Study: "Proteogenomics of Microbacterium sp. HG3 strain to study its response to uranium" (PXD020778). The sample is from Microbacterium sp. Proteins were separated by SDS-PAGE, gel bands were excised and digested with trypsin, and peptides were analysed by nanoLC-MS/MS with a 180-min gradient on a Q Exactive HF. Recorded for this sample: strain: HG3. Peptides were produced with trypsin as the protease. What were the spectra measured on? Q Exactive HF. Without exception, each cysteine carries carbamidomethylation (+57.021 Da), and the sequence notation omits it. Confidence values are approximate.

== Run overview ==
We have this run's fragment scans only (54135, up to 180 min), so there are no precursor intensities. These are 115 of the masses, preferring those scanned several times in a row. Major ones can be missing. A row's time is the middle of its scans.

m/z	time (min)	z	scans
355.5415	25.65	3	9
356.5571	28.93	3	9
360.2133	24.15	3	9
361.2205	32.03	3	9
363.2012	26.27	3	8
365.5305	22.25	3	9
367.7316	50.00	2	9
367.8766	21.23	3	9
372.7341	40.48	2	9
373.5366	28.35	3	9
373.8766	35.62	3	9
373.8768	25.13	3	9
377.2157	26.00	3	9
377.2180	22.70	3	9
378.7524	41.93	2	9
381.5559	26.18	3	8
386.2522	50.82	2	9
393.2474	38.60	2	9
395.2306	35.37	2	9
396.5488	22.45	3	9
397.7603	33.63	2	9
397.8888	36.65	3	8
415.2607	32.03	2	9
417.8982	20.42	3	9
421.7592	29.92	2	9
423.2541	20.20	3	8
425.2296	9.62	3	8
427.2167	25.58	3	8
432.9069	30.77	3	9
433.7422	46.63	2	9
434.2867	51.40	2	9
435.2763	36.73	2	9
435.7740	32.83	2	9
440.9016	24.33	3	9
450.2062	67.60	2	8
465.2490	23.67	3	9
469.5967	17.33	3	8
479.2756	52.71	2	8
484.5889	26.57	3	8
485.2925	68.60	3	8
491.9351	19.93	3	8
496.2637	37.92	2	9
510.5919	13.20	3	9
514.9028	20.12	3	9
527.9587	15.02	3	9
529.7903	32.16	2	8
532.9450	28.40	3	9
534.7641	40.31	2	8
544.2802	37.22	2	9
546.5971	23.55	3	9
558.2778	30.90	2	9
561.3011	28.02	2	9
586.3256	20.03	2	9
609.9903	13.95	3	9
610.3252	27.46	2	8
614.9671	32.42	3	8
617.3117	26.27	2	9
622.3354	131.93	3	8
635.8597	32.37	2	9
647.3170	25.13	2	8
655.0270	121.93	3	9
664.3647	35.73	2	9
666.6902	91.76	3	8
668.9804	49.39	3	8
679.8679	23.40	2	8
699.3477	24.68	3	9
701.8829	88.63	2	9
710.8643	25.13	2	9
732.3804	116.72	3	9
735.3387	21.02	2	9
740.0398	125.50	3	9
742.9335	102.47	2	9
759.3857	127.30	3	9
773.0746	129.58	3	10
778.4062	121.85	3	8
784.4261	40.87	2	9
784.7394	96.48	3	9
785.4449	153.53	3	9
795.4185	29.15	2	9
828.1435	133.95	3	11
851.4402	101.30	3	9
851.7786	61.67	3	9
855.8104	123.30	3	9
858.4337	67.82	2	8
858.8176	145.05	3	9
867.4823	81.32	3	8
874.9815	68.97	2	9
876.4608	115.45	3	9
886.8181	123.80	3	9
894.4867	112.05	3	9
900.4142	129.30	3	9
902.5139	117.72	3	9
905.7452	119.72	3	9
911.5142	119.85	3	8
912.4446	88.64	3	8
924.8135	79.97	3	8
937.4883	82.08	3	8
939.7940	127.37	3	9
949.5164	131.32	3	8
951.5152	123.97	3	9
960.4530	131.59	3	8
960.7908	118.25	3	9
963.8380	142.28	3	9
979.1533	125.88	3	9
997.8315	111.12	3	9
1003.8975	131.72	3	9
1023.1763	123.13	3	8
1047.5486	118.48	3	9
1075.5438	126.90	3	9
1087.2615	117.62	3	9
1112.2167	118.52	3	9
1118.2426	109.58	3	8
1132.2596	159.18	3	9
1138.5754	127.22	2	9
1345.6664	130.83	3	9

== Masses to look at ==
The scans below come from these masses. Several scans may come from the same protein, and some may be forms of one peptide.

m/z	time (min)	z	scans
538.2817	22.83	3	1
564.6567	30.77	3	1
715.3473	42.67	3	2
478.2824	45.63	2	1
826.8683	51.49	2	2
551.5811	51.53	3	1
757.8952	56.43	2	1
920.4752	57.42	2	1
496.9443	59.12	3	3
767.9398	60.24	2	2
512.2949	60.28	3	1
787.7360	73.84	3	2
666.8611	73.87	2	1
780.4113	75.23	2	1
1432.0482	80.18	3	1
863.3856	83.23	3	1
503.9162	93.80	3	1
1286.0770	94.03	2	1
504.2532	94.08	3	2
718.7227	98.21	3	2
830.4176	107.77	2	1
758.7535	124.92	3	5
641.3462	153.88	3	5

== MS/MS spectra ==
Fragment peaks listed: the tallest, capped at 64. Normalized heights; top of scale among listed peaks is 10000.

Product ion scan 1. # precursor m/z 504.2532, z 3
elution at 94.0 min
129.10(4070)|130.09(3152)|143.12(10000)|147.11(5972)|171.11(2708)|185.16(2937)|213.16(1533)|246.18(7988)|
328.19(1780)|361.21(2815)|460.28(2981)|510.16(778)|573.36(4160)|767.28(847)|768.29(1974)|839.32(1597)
Peptide: TDGSLGGFAWGVDVK isolated at M+2, probability 0.90
Interpreted peaks:
* 143.12 = internal-LG-CO
* 246.18 = y2
* 147.11 = y1
* 129.10 = y1-H2O
* 130.09 = y1-NH3
* 460.28 = y4
* 361.21 = y3
* 171.11 = internal-LG

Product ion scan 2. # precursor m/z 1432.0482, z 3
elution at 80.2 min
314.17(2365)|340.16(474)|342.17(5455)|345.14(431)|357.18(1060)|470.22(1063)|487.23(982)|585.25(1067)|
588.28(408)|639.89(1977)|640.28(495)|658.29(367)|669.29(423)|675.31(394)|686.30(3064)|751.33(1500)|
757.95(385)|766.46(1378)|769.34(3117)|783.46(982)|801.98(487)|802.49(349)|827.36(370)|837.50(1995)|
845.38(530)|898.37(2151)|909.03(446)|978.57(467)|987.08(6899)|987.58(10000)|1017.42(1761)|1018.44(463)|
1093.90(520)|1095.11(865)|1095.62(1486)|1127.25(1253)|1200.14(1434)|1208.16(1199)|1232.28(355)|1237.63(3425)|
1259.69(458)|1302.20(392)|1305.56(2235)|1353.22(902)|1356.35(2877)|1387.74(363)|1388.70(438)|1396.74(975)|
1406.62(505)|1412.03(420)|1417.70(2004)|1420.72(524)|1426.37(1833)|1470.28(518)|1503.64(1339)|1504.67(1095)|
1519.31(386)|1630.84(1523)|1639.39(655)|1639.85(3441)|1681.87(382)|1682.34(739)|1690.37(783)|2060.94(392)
Peptide: no peptide assigned

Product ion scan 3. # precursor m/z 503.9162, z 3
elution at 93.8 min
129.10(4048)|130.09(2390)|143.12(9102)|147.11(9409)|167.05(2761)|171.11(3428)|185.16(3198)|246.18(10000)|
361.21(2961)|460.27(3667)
Peptide: TDGSLGGFAWGVDVK isolated at M+1, probability 0.85 or another sequence or form, probability 0.15
Interpreted peaks:
* 246.18 = y2
* 147.11 = y1
* 143.12 = internal-LG-CO
* 129.10 = y1-H2O
* 460.27 = y4
* 171.11 = internal-LG
* 361.21 = y3
* 130.09 = y1-NH3

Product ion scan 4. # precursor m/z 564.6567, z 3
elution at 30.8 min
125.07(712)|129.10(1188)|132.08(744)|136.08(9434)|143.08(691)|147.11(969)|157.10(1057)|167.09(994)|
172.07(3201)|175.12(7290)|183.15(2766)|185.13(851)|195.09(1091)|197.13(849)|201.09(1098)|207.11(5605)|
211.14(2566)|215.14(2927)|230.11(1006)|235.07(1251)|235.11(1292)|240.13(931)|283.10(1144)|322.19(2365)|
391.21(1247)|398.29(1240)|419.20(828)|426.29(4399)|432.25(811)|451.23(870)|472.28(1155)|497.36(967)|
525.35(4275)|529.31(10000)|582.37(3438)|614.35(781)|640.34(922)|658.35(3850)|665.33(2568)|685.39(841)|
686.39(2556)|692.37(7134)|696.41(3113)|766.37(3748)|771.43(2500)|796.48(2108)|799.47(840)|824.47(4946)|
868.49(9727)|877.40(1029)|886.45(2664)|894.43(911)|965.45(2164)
Peptide: RVAVVGNQPLEPSAVR, probability 0.99
Interpreted peaks:
* 529.31 = y5
* 868.49 = y8
* 175.12 = y1
* 824.47 = b8
* 426.29 = b4
* 525.35 = b5
* 658.35 = y6
* 582.37 = b6
* 172.07 = internal-GN
* 696.41 = b7
* 183.15 = internal-PL-CO
* 211.14 = internal-PL
* 771.43 = y7
* 796.48 = a8
* 398.29 = a4
* 129.10 = internal-VG-CO
* 157.10 = internal-VG
* 497.36 = a5
* 640.34 = y6-H2O
* 432.25 = y4
Probably mixed in: YAQTVDEFR (2+), giving b2 235.11, y2 322.19, y3 451.23, y5 665.33, y6 766.37, y7 894.43

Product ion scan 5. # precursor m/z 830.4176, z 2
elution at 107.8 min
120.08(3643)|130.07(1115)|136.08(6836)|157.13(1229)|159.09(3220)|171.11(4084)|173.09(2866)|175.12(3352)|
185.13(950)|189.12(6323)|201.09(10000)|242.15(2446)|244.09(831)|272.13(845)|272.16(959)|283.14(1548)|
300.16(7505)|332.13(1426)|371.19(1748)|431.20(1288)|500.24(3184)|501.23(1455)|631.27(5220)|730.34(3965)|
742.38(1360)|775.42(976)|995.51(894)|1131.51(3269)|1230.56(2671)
Peptide: AEVAEMVSADQVLGAIG, probability 0.99
Interpreted peaks:
* 201.09 = b2
* 300.16 = b3
* 189.12 = y2
* 631.27 = b6
* 171.11 = y2-H2O
* 730.34 = b7
* 1131.51 = b11
* 500.24 = b5
* 173.09 = a2
* 1230.56 = b12
* 242.15 = y3-H2O
* 371.19 = b4
* 332.13 = internal-AEM
* 431.20 = internal-VAEM
* 157.13 = internal-AI-CO
* 272.16 = a3
* 185.13 = internal-AI
* 244.09 = internal-DQ

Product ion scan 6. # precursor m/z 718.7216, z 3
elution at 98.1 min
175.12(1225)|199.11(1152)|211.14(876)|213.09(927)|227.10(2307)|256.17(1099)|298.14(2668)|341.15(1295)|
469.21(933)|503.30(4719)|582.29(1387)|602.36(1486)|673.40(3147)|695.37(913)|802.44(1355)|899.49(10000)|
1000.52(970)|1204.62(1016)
Peptide: AALPDGAQLLGFTPEAVGTAVR, probability 0.90
Interpreted peaks:
* 899.49 = y9
* 503.30 = y5
* 673.40 = y7
* 298.14 = internal-PEA
* 227.10 = internal-PE
* 602.36 = y6
* 582.29 = internal-PDGAQL
* 802.44 = y8
* 341.15 = internal-PDGA
* 175.12 = y1
* 199.11 = internal-TP
* 256.17 = b3
* 1204.62 = y12
* 469.21 = internal-PDGAQ
* 213.09 = internal-PD
* 211.14 = internal-LP

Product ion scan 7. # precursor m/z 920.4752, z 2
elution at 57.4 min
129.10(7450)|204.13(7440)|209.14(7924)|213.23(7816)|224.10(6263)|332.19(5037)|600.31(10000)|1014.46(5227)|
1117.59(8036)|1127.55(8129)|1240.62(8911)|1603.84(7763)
Peptide: VDDDQRWVILGPNGAGK, probability 0.90
Protein: ABC transporter ATP-binding protein (NMQ05_08180, A0ACD4BAW6, Microbacterium maritypicum)
Interpreted peaks:
* 600.31 = y7
* 1240.62 = b10
* 1127.55 = b9
* 129.10 = y1-H2O
* 204.13 = y2
* 1014.46 = b8
* 332.19 = y4

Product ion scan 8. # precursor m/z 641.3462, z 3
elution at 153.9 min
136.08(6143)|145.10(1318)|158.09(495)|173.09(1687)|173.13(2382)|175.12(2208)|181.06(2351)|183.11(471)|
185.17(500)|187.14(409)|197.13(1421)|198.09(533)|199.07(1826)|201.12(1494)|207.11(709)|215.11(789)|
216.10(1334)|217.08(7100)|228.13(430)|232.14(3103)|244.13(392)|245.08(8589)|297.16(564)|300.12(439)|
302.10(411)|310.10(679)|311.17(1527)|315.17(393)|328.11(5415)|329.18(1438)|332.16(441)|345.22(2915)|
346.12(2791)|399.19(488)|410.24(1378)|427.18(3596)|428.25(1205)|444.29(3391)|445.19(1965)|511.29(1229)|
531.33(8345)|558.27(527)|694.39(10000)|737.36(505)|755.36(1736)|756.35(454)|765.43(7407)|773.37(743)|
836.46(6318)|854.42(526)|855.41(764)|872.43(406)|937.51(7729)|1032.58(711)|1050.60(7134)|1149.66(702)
Peptide: DETVLNTVLTAAYSVLGR, probability 0.99
Protein: ABC transporter ATP-binding protein (NMQ05_08180, A0ACD4BAW6, Microbacterium maritypicum)
Interpreted peaks:
* 694.39 = y6
* 245.08 = b2
* 531.33 = y5
* 937.51 = y9
* 765.43 = y7
* 1050.60 = y10
* 217.08 = a2
* 836.46 = y8
* 136.08 = immonium Y
* 328.11 = b3-H2O
* 427.18 = b4-H2O
* 444.29 = y4
* 232.14 = y2
* 345.22 = y3
* 346.12 = b3
* 173.13 = internal-TV-CO
* 175.12 = y1
* 445.19 = b4
* 755.36 = b7-H2O
* 173.09 = internal-TA
* 311.17 = internal-LNT-H2O
* 201.12 = internal-TV
* 329.18 = internal-LNT
* 216.10 = internal-NT
* 145.10 = internal-TA-CO
* 428.25 = internal-TVLN
* 215.11 = y2-NH3
* 855.41 = b8-NH3
* 773.37 = b7
* 1032.58 = y10-H2O
* 1149.66 = y11
* 297.16 = internal-NTV-H2O
* 198.09 = internal-NT-H2O
* 558.27 = b5
* 854.42 = b8-H2O
* 158.09 = y1-NH3
* 183.11 = internal-TV-H2O
* 756.35 = b7-NH3
* 228.13 = internal-LN
* 872.43 = b8
* 315.17 = internal-NTV
* 244.13 = internal-TAA

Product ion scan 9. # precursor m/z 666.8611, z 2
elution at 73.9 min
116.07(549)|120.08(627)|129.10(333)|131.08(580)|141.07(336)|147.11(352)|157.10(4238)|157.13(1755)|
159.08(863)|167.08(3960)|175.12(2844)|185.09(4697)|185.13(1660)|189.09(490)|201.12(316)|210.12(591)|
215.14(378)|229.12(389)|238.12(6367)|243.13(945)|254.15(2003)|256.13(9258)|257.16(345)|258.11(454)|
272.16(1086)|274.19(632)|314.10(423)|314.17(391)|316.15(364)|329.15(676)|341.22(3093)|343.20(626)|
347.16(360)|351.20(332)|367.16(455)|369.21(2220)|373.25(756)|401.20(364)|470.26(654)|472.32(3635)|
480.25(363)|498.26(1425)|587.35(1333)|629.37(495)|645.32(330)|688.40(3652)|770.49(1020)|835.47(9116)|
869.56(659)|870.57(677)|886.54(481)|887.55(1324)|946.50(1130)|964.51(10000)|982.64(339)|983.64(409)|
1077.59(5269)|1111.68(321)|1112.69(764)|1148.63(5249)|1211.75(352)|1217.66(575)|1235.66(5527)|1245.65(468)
Peptide: PSALEFTDVVVR, probability 0.99
Protein: ABC transporter ATP-binding protein (NMQ05_08180, A0ACD4BAW6, Microbacterium maritypicum)
Interpreted peaks:
* 964.51 = y8
* 256.13 = b3
* 835.47 = y7
* 238.12 = b3-H2O
* 1235.66 = y11
* 1077.59 = y9
* 1148.63 = y10
* 185.09 = b2
* 157.10 = a2
* 167.08 = b2-H2O
* 688.40 = y6
* 472.32 = y4
* 341.22 = a4
* 175.12 = y1
* 369.21 = b4
* 157.13 = internal-AL-CO
* 185.13 = internal-AL
* 498.26 = b5
* 587.35 = y5
* 946.50 = y8-H2O
* 243.13 = internal-LE
* 373.25 = y3
* 470.26 = a5
* 274.19 = y2
* 120.08 = immonium F
* 1217.66 = y11-H2O
* 314.17 = internal-ALE
* 215.14 = internal-LE-CO
* 401.20 = internal-SALE
* 316.15 = internal-TDV
* 480.25 = b5-H2O
* 257.16 = y2-NH3
* 351.20 = b4-H2O
* 645.32 = b6
Probably mixed in: GTLAINSEVEIVGLRPTVK (3+), giving y1 147.11, b2 159.08, b3 272.16, b4 343.20, y7 770.49, y8 869.56, y9 982.64, y10 1111.68

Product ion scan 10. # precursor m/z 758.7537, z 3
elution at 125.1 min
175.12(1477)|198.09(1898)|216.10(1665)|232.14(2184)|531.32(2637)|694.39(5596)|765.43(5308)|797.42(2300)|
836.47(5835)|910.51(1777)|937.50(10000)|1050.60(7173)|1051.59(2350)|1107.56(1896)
Compared with scan 8, this peptide measures about 352.22 Da heavier. Recurring here: scan 8's y1, y2, y5, y6, y7, y8, y9 and y10. Moved by the same mass: scan 8's b4 to 797.42 (b7 here), b5 to 910.51 (b8 here).
Peptide: VPRDETVLNTVLTAAYSVLGR, probability 0.99
Protein: ABC transporter ATP-binding protein (NMQ05_08180, A0ACD4BAW6, Microbacterium maritypicum)
Interpreted peaks:
* 937.50 = y9
* 1050.60 = y10
* 836.47 = y8
* 694.39 = y6
* 765.43 = y7
* 531.32 = y5
* 797.42 = b7
* 232.14 = y2
* 198.09 = internal-NT-H2O
* 1107.56 = b10-H2O
* 910.51 = b8
* 216.10 = internal-NT
* 175.12 = y1

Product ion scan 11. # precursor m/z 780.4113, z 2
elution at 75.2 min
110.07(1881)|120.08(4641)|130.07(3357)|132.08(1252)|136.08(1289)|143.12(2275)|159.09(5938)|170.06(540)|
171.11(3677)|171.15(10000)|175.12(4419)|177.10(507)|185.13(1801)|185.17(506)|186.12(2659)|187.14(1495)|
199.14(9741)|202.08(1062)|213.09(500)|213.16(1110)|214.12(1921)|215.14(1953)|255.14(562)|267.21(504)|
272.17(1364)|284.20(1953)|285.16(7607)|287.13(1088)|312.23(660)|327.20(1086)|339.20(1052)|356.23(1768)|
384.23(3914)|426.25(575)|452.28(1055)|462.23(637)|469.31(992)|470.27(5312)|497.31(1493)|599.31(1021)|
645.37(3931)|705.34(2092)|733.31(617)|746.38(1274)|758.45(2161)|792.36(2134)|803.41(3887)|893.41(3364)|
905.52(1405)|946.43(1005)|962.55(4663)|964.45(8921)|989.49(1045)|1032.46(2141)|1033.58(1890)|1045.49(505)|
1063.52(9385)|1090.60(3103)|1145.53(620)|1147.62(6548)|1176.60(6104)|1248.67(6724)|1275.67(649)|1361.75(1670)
Peptide: GINVLVATSGWSAER, probability 0.95 or GLNVLVATSGWSAER, probability 0.05
Interpreted peaks (best match):
* 1063.52 = y10
* 964.45 = y9
* 285.16 = b3
* 1176.60 = y11
* 159.09 = immonium W
* 175.12 = y1
* 384.23 = b4
* 171.11 = b2
* 893.41 = y8
* 143.12 = a2
* 792.36 = y7
* 705.34 = y6
* 284.20 = internal-LVA
* 356.23 = a4
* 497.31 = b5
* 287.13 = y2-NH3
* 327.20 = internal-INV
* 946.43 = y9-H2O
* 469.31 = a5
* 312.23 = internal-VLV
* 1275.67 = y12
* 462.23 = y4

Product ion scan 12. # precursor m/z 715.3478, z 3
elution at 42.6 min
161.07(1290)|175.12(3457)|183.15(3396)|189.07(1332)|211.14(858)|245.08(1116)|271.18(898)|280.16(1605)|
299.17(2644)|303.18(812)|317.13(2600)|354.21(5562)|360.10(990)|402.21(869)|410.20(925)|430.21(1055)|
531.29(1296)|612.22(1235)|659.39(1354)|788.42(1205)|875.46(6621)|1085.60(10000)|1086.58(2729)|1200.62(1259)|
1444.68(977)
Peptide: AGLGMQAADEDPISEKEVQR, probability 0.99
Interpreted peaks:
* 1085.60 = y9
* 875.46 = y7
* 175.12 = y1
* 183.15 = internal-PI-CO
* 299.17 = b4
* 317.13 = internal-GMQ
* 659.39 = y5
* 189.07 = internal-GM
* 531.29 = y4
* 161.07 = internal-GM-CO
* 1200.62 = y10
* 788.42 = y6
* 245.08 = internal-DE
* 430.21 = b5
* 360.10 = internal-DED
* 1444.68 = y12
* 271.18 = a4
* 211.14 = internal-PI
* 303.18 = y2

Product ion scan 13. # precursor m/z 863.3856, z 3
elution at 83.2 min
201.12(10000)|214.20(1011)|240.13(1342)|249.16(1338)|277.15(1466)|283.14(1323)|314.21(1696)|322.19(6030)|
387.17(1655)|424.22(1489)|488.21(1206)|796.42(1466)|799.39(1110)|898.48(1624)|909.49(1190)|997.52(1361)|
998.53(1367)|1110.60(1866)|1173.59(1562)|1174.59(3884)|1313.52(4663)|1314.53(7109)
Peptide: TVLYFYPAAM[Oxidation]TPGCTTEACDFR isolated at M+1, probability 0.60 or another sequence or form, probability 0.40
Interpreted peaks:
* 201.12 = b2
* 1314.53 = y11 iso1
* 322.19 = y2
* 1313.52 = y11
* 314.21 = b3
* 387.17 = internal-PAAM[Oxidation]
* 424.22 = internal-LYF
* 277.15 = internal-LY
* 240.13 = internal-PAA
* 249.16 = internal-LY-CO

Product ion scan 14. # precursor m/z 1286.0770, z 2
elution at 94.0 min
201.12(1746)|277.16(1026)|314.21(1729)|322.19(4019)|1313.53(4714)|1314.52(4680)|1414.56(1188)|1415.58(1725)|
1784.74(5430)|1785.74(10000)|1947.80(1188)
Peptide: TVLYFYPAAMTPGCTTEACDFR, probability 0.90
Interpreted peaks:
* 1785.74 = y16 iso1
* 1784.74 = y16
* 1313.53 = y11
* 322.19 = y2
* 201.12 = b2
* 314.21 = b3
* 1414.56 = y12
* 1947.80 = y17
* 277.16 = internal-LY

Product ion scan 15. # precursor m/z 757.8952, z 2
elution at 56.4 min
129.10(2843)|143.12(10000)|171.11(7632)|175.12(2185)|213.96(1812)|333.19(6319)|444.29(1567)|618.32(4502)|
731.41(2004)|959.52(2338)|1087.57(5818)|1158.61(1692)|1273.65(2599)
Peptide: AVADAGADIIAVDGTR, probability 0.99
Interpreted peaks:
* 143.12 = a2
* 171.11 = b2
* 333.19 = y3
* 1087.57 = y11
* 618.32 = y6
* 1273.65 = y13
* 959.52 = y9
* 175.12 = y1
* 731.41 = y7
* 1158.61 = y12

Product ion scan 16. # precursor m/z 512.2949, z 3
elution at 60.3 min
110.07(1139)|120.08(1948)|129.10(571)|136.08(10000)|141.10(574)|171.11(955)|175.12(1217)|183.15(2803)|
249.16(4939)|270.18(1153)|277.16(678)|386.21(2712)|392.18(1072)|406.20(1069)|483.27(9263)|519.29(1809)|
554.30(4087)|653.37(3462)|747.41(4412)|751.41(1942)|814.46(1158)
Peptide: LGVIGGAGGSLVAPGGPR, probability 0.90
Interpreted peaks:
* 483.27 = y5
* 554.30 = y6
* 653.37 = y7
* 386.21 = y4
* 751.41 = b10-H2O
* 175.12 = y1
* 270.18 = b3
* 171.11 = b2

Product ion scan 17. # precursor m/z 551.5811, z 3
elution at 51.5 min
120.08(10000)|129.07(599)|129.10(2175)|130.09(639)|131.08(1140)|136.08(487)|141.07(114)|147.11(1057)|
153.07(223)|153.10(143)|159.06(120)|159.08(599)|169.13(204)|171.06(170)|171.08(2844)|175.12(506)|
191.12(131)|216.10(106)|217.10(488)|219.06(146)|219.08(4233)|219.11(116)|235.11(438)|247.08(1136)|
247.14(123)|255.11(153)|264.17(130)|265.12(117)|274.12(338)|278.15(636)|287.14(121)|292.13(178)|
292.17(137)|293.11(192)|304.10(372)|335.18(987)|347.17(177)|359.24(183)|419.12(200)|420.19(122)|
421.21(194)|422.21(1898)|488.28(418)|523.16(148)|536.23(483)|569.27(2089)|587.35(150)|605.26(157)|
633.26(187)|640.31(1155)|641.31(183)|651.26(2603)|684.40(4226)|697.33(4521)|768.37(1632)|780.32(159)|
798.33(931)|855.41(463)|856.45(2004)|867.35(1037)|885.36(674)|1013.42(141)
Peptide: KYEDDFSAGAFSGMK, probability 0.99
Interpreted peaks:
* 120.08 = immonium F
* 697.33 = y7
* 651.26 = b5
* 129.10 = y1-H2O
* 569.27 = y5
* 422.21 = y4
* 768.37 = y8
* 640.31 = y6
* 131.08 = internal-SA-CO
* 147.11 = y1
* 867.35 = b7-H2O
* 335.18 = y3
* 798.33 = b6
* 885.36 = b7
* 130.09 = y1-NH3
* 278.15 = y2
* 129.07 = internal-AG
* 159.08 = internal-SA
* 217.10 = internal-FS-H2O
* 136.08 = immonium Y
* 536.23 = b4
* 855.41 = y9
* 235.11 = internal-FS
* 274.12 = internal-FSG-H2O
* 421.21 = b3
* 293.11 = internal-YE
* 633.26 = b5-H2O
* 292.13 = internal-FSG
* 347.17 = internal-AGAF
* 780.32 = b6-H2O
* 1013.42 = b9
* 292.17 = b2
* 191.12 = internal-AF-CO
* 264.17 = a2
* 287.14 = internal-SAGA
* 265.12 = internal-YE-CO
* 219.11 = internal-AF
* 141.07 = internal-SA-H2O
* 216.10 = internal-SAG
Probably mixed in: DMGDPVELAR (2+), giving y1 175.12, b2 247.08, b3 304.10, y3 359.24, b4 419.12, y4 488.28, y5 587.35, y6 684.40, y8 856.45

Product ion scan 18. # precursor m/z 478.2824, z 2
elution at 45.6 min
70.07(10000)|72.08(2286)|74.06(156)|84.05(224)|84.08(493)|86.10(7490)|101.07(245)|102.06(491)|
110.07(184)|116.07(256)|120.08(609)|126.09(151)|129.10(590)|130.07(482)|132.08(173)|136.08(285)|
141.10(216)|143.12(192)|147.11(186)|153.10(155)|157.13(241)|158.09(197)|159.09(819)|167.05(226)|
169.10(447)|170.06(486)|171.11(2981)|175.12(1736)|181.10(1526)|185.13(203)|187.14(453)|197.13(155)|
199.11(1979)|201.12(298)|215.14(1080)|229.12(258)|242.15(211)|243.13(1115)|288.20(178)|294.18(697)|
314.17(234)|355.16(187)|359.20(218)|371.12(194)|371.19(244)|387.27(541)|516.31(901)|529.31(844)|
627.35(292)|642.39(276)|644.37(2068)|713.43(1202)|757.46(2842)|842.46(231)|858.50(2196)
Peptide: IEALGLPSR, probability 0.99
Interpreted peaks:
* 70.07 = immonium P
* 86.10 = immonium L/I
* 171.11 = internal-LG
* 175.12 = y1
* 713.43 = y7
* 243.13 = b2
* 215.14 = a2
* 529.31 = y5
* 102.06 = immonium E
* 642.39 = y6
* 371.19 = internal-EALG
* 157.13 = internal-AL-CO
* 314.17 = b3
* 84.05 = immonium E-H2O
* 359.20 = y3
* 242.15 = internal-ALG
* 185.13 = internal-AL
* 158.09 = y1-NH3
* 143.12 = internal-LG-CO

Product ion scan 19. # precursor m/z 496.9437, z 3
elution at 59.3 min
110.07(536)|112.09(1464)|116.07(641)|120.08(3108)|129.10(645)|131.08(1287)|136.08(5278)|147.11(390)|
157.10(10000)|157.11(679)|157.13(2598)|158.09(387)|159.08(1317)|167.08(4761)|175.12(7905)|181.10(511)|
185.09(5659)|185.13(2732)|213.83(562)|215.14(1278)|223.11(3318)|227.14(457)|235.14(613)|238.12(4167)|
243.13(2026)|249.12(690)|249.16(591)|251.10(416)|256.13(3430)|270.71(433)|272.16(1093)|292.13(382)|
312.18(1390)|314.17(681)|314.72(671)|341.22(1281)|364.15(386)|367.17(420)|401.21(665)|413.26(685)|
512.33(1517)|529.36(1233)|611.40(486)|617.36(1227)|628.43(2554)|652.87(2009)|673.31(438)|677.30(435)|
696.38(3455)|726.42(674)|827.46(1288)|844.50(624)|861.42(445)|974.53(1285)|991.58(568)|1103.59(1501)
Against scan 9, the neutral mass is about 156.10 Da heavier. Shared peaks include that scan's b2, b3 and y1. Moved by the same mass: scan 9's y3 to 529.36 (y4 here), y4 to 628.43 (y5 here), y6 to 844.50 (y7 here), y7 to 991.58 (y8 here).
Peptide: PSALEFTDVVVRR, probability 0.99
Protein: ABC transporter ATP-binding protein (NMQ05_08180, A0ACD4BAW6, Microbacterium maritypicum)
Interpreted peaks:
* 157.10 = a2
* 175.12 = y1
* 185.09 = b2
* 167.08 = b2-H2O
* 238.12 = b3-H2O
* 696.38 = y12(2+)
* 256.13 = b3
* 120.08 = immonium F
* 185.13 = internal-AL
* 157.13 = internal-AL-CO
* 628.43 = y5
* 243.13 = internal-LE
* 652.87 = y11(2+)
* 512.33 = y4-NH3
* 1103.59 = y9-NH3
* 112.09 = immonium R-NH3
* 159.08 = internal-SA
* 827.46 = y7-NH3
* 131.08 = internal-SA-CO
* 974.53 = y8-NH3
* 215.14 = internal-LE-CO
* 529.36 = y4
* 617.36 = y10(2+)
* 272.16 = internal-SAL
* 249.12 = internal-FT
* 413.26 = y3-NH3
* 157.11 = y1-H2O
* 726.42 = y6-NH3
* 314.72 = y5(2+)
* 844.50 = y7
* 991.58 = y8
* 611.40 = y5-NH3
* 158.09 = y1-NH3
* 364.15 = internal-FTD

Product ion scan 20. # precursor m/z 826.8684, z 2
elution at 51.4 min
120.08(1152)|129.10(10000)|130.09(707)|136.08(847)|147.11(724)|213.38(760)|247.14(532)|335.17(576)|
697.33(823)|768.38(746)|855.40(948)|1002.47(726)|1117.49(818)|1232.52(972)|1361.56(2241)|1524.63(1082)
Same neutral mass as scan 17, in a different charge state and at about the same time. The peaks in common include scan 17's y1, y3, y7, y8 and y9.
Peptide: KYEDDFSAGAFSGMK, probability 0.99
Interpreted peaks:
* 129.10 = y1-H2O
* 1361.56 = y13
* 120.08 = immonium F
* 1524.63 = y14
* 1232.52 = y12
* 855.40 = y9
* 136.08 = immonium Y
* 697.33 = y7
* 1117.49 = y11
* 768.38 = y8
* 1002.47 = y10
* 147.11 = y1
* 130.09 = y1-NH3
* 335.17 = y3

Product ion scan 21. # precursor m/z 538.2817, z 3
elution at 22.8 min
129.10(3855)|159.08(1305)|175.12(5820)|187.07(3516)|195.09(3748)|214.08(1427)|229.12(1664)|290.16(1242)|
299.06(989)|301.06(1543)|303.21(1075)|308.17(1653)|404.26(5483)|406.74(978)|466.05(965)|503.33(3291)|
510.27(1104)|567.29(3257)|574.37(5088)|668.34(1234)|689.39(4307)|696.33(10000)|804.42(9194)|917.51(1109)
Peptide: HGLTTGELDDAVTKR, probability 0.99
Interpreted peaks:
* 696.33 = b7
* 804.42 = y7
* 175.12 = y1
* 404.26 = y3
* 574.37 = y5
* 689.39 = y6
* 195.09 = b2
* 187.07 = internal-GE
* 503.33 = y4
* 567.29 = b6
* 229.12 = internal-LD
* 308.17 = b3
* 159.08 = internal-TG
* 290.16 = b3-H2O
* 668.34 = a7
* 510.27 = b5
* 303.21 = y2

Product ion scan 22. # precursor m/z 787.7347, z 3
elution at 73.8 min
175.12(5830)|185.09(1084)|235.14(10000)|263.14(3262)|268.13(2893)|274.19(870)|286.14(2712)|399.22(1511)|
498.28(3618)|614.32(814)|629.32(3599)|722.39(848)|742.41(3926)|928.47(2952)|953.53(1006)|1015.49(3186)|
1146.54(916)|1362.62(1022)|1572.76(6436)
Peptide: VYPSTLKPISEMSGELMSHVR, probability 0.99
Interpreted peaks:
* 235.14 = a2
* 1572.76 = y14
* 175.12 = y1
* 742.41 = y6
* 498.28 = y4
* 629.32 = y5
* 263.14 = b2
* 1015.49 = y9
* 928.47 = y8
* 268.13 = internal-PST-H2O
* 286.14 = internal-PST
* 399.22 = internal-PSTL
* 185.09 = internal-PS
* 1362.62 = y12
* 1146.54 = y10
* 274.19 = y2

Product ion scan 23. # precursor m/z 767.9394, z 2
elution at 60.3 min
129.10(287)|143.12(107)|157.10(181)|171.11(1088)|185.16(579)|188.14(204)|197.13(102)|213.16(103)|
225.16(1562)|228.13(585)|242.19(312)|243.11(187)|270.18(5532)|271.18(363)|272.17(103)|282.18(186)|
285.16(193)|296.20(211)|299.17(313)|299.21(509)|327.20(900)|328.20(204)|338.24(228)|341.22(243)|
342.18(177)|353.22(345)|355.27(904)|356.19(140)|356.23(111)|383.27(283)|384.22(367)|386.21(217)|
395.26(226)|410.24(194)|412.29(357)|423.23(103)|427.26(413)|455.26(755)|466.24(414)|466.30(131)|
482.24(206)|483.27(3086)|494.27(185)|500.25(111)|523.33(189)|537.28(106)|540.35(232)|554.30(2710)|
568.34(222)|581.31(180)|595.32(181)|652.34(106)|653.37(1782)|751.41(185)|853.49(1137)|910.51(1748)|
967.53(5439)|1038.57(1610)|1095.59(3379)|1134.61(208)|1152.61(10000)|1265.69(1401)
The same neutral mass as scan 16, at another charge and at about the same time. Recurring here: scan 16's b2, b3, y4, y5, y6 and y7.
Peptide: LGVIGGAGGSLVAPGGPR, probability 0.99
Interpreted peaks:
* 1152.61 = y14
* 270.18 = b3
* 967.53 = y11
* 1095.59 = y13
* 483.27 = y5
* 554.30 = y6
* 653.37 = y7
* 910.51 = y10
* 1038.57 = y12
* 1265.69 = y15
* 853.49 = y9
* 171.11 = b2
* 355.27 = a4
* 327.20 = internal-GVIG
* 228.13 = internal-IGG
* 185.16 = internal-VI-CO
* 466.24 = y5-NH3
* 299.17 = internal-IGGA
* 242.19 = a3
* 129.10 = internal-GV-CO
* 383.27 = b4
* 540.35 = a7
* 568.34 = b7
* 386.21 = y4
* 1134.61 = y14-H2O
* 243.11 = internal-GGAG
* 751.41 = b10-H2O
* 157.10 = internal-GV
* 143.12 = a2
* 537.28 = y6-NH3
* 213.16 = internal-VI
* 272.17 = y2

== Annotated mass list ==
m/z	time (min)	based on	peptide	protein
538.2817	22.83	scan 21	HGLTTGELDDAVTKR	-
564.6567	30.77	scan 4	RVAVVGNQPLEPSAVR	-
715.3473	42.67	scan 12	AGLGMQAADEDPISEKEVQR	-
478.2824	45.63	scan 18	IEALGLPSR	-
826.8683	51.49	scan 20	KYEDDFSAGAFSGMK	-
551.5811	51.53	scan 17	KYEDDFSAGAFSGMK	-
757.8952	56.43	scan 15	AVADAGADIIAVDGTR	-
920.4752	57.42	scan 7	VDDDQRWVILGPNGAGK	ABC transporter ATP-binding protein (A0ACD4BAW6)
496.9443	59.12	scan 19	PSALEFTDVVVRR	ABC transporter ATP-binding protein (A0ACD4BAW6)
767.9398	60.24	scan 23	LGVIGGAGGSLVAPGGPR	-
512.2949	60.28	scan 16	LGVIGGAGGSLVAPGGPR	-
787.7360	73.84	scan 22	VYPSTLKPISEMSGELMSHVR	-
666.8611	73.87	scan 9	PSALEFTDVVVR	ABC transporter ATP-binding protein (A0ACD4BAW6)
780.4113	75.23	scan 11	GINVLVATSGWSAER	-
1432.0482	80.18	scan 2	unknown	-
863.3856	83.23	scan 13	TVLYFYPAAM[Oxidation]TPGCTTEACDFR isolated at M+1 (uncertain)	-
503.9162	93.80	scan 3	TDGSLGGFAWGVDVK isolated at M+1	-
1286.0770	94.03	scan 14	TVLYFYPAAMTPGCTTEACDFR	-
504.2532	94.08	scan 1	TDGSLGGFAWGVDVK isolated at M+2	-
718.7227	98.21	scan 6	AALPDGAQLLGFTPEAVGTAVR	-
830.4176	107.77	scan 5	AEVAEMVSADQVLGAIG	-
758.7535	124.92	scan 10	VPRDETVLNTVLTAAYSVLGR	ABC transporter ATP-binding protein (A0ACD4BAW6)
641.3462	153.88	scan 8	DETVLNTVLTAAYSVLGR	ABC transporter ATP-binding protein (A0ACD4BAW6)

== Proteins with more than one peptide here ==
- Scans 7, 8, 9, 10 and 19: 5 peptides of ABC transporter ATP-binding protein (NMQ05_08180, A0ACD4BAW6, Microbacterium maritypicum). These scans cover residues 2-14, 27-43 and 91-111 of its 261 residues.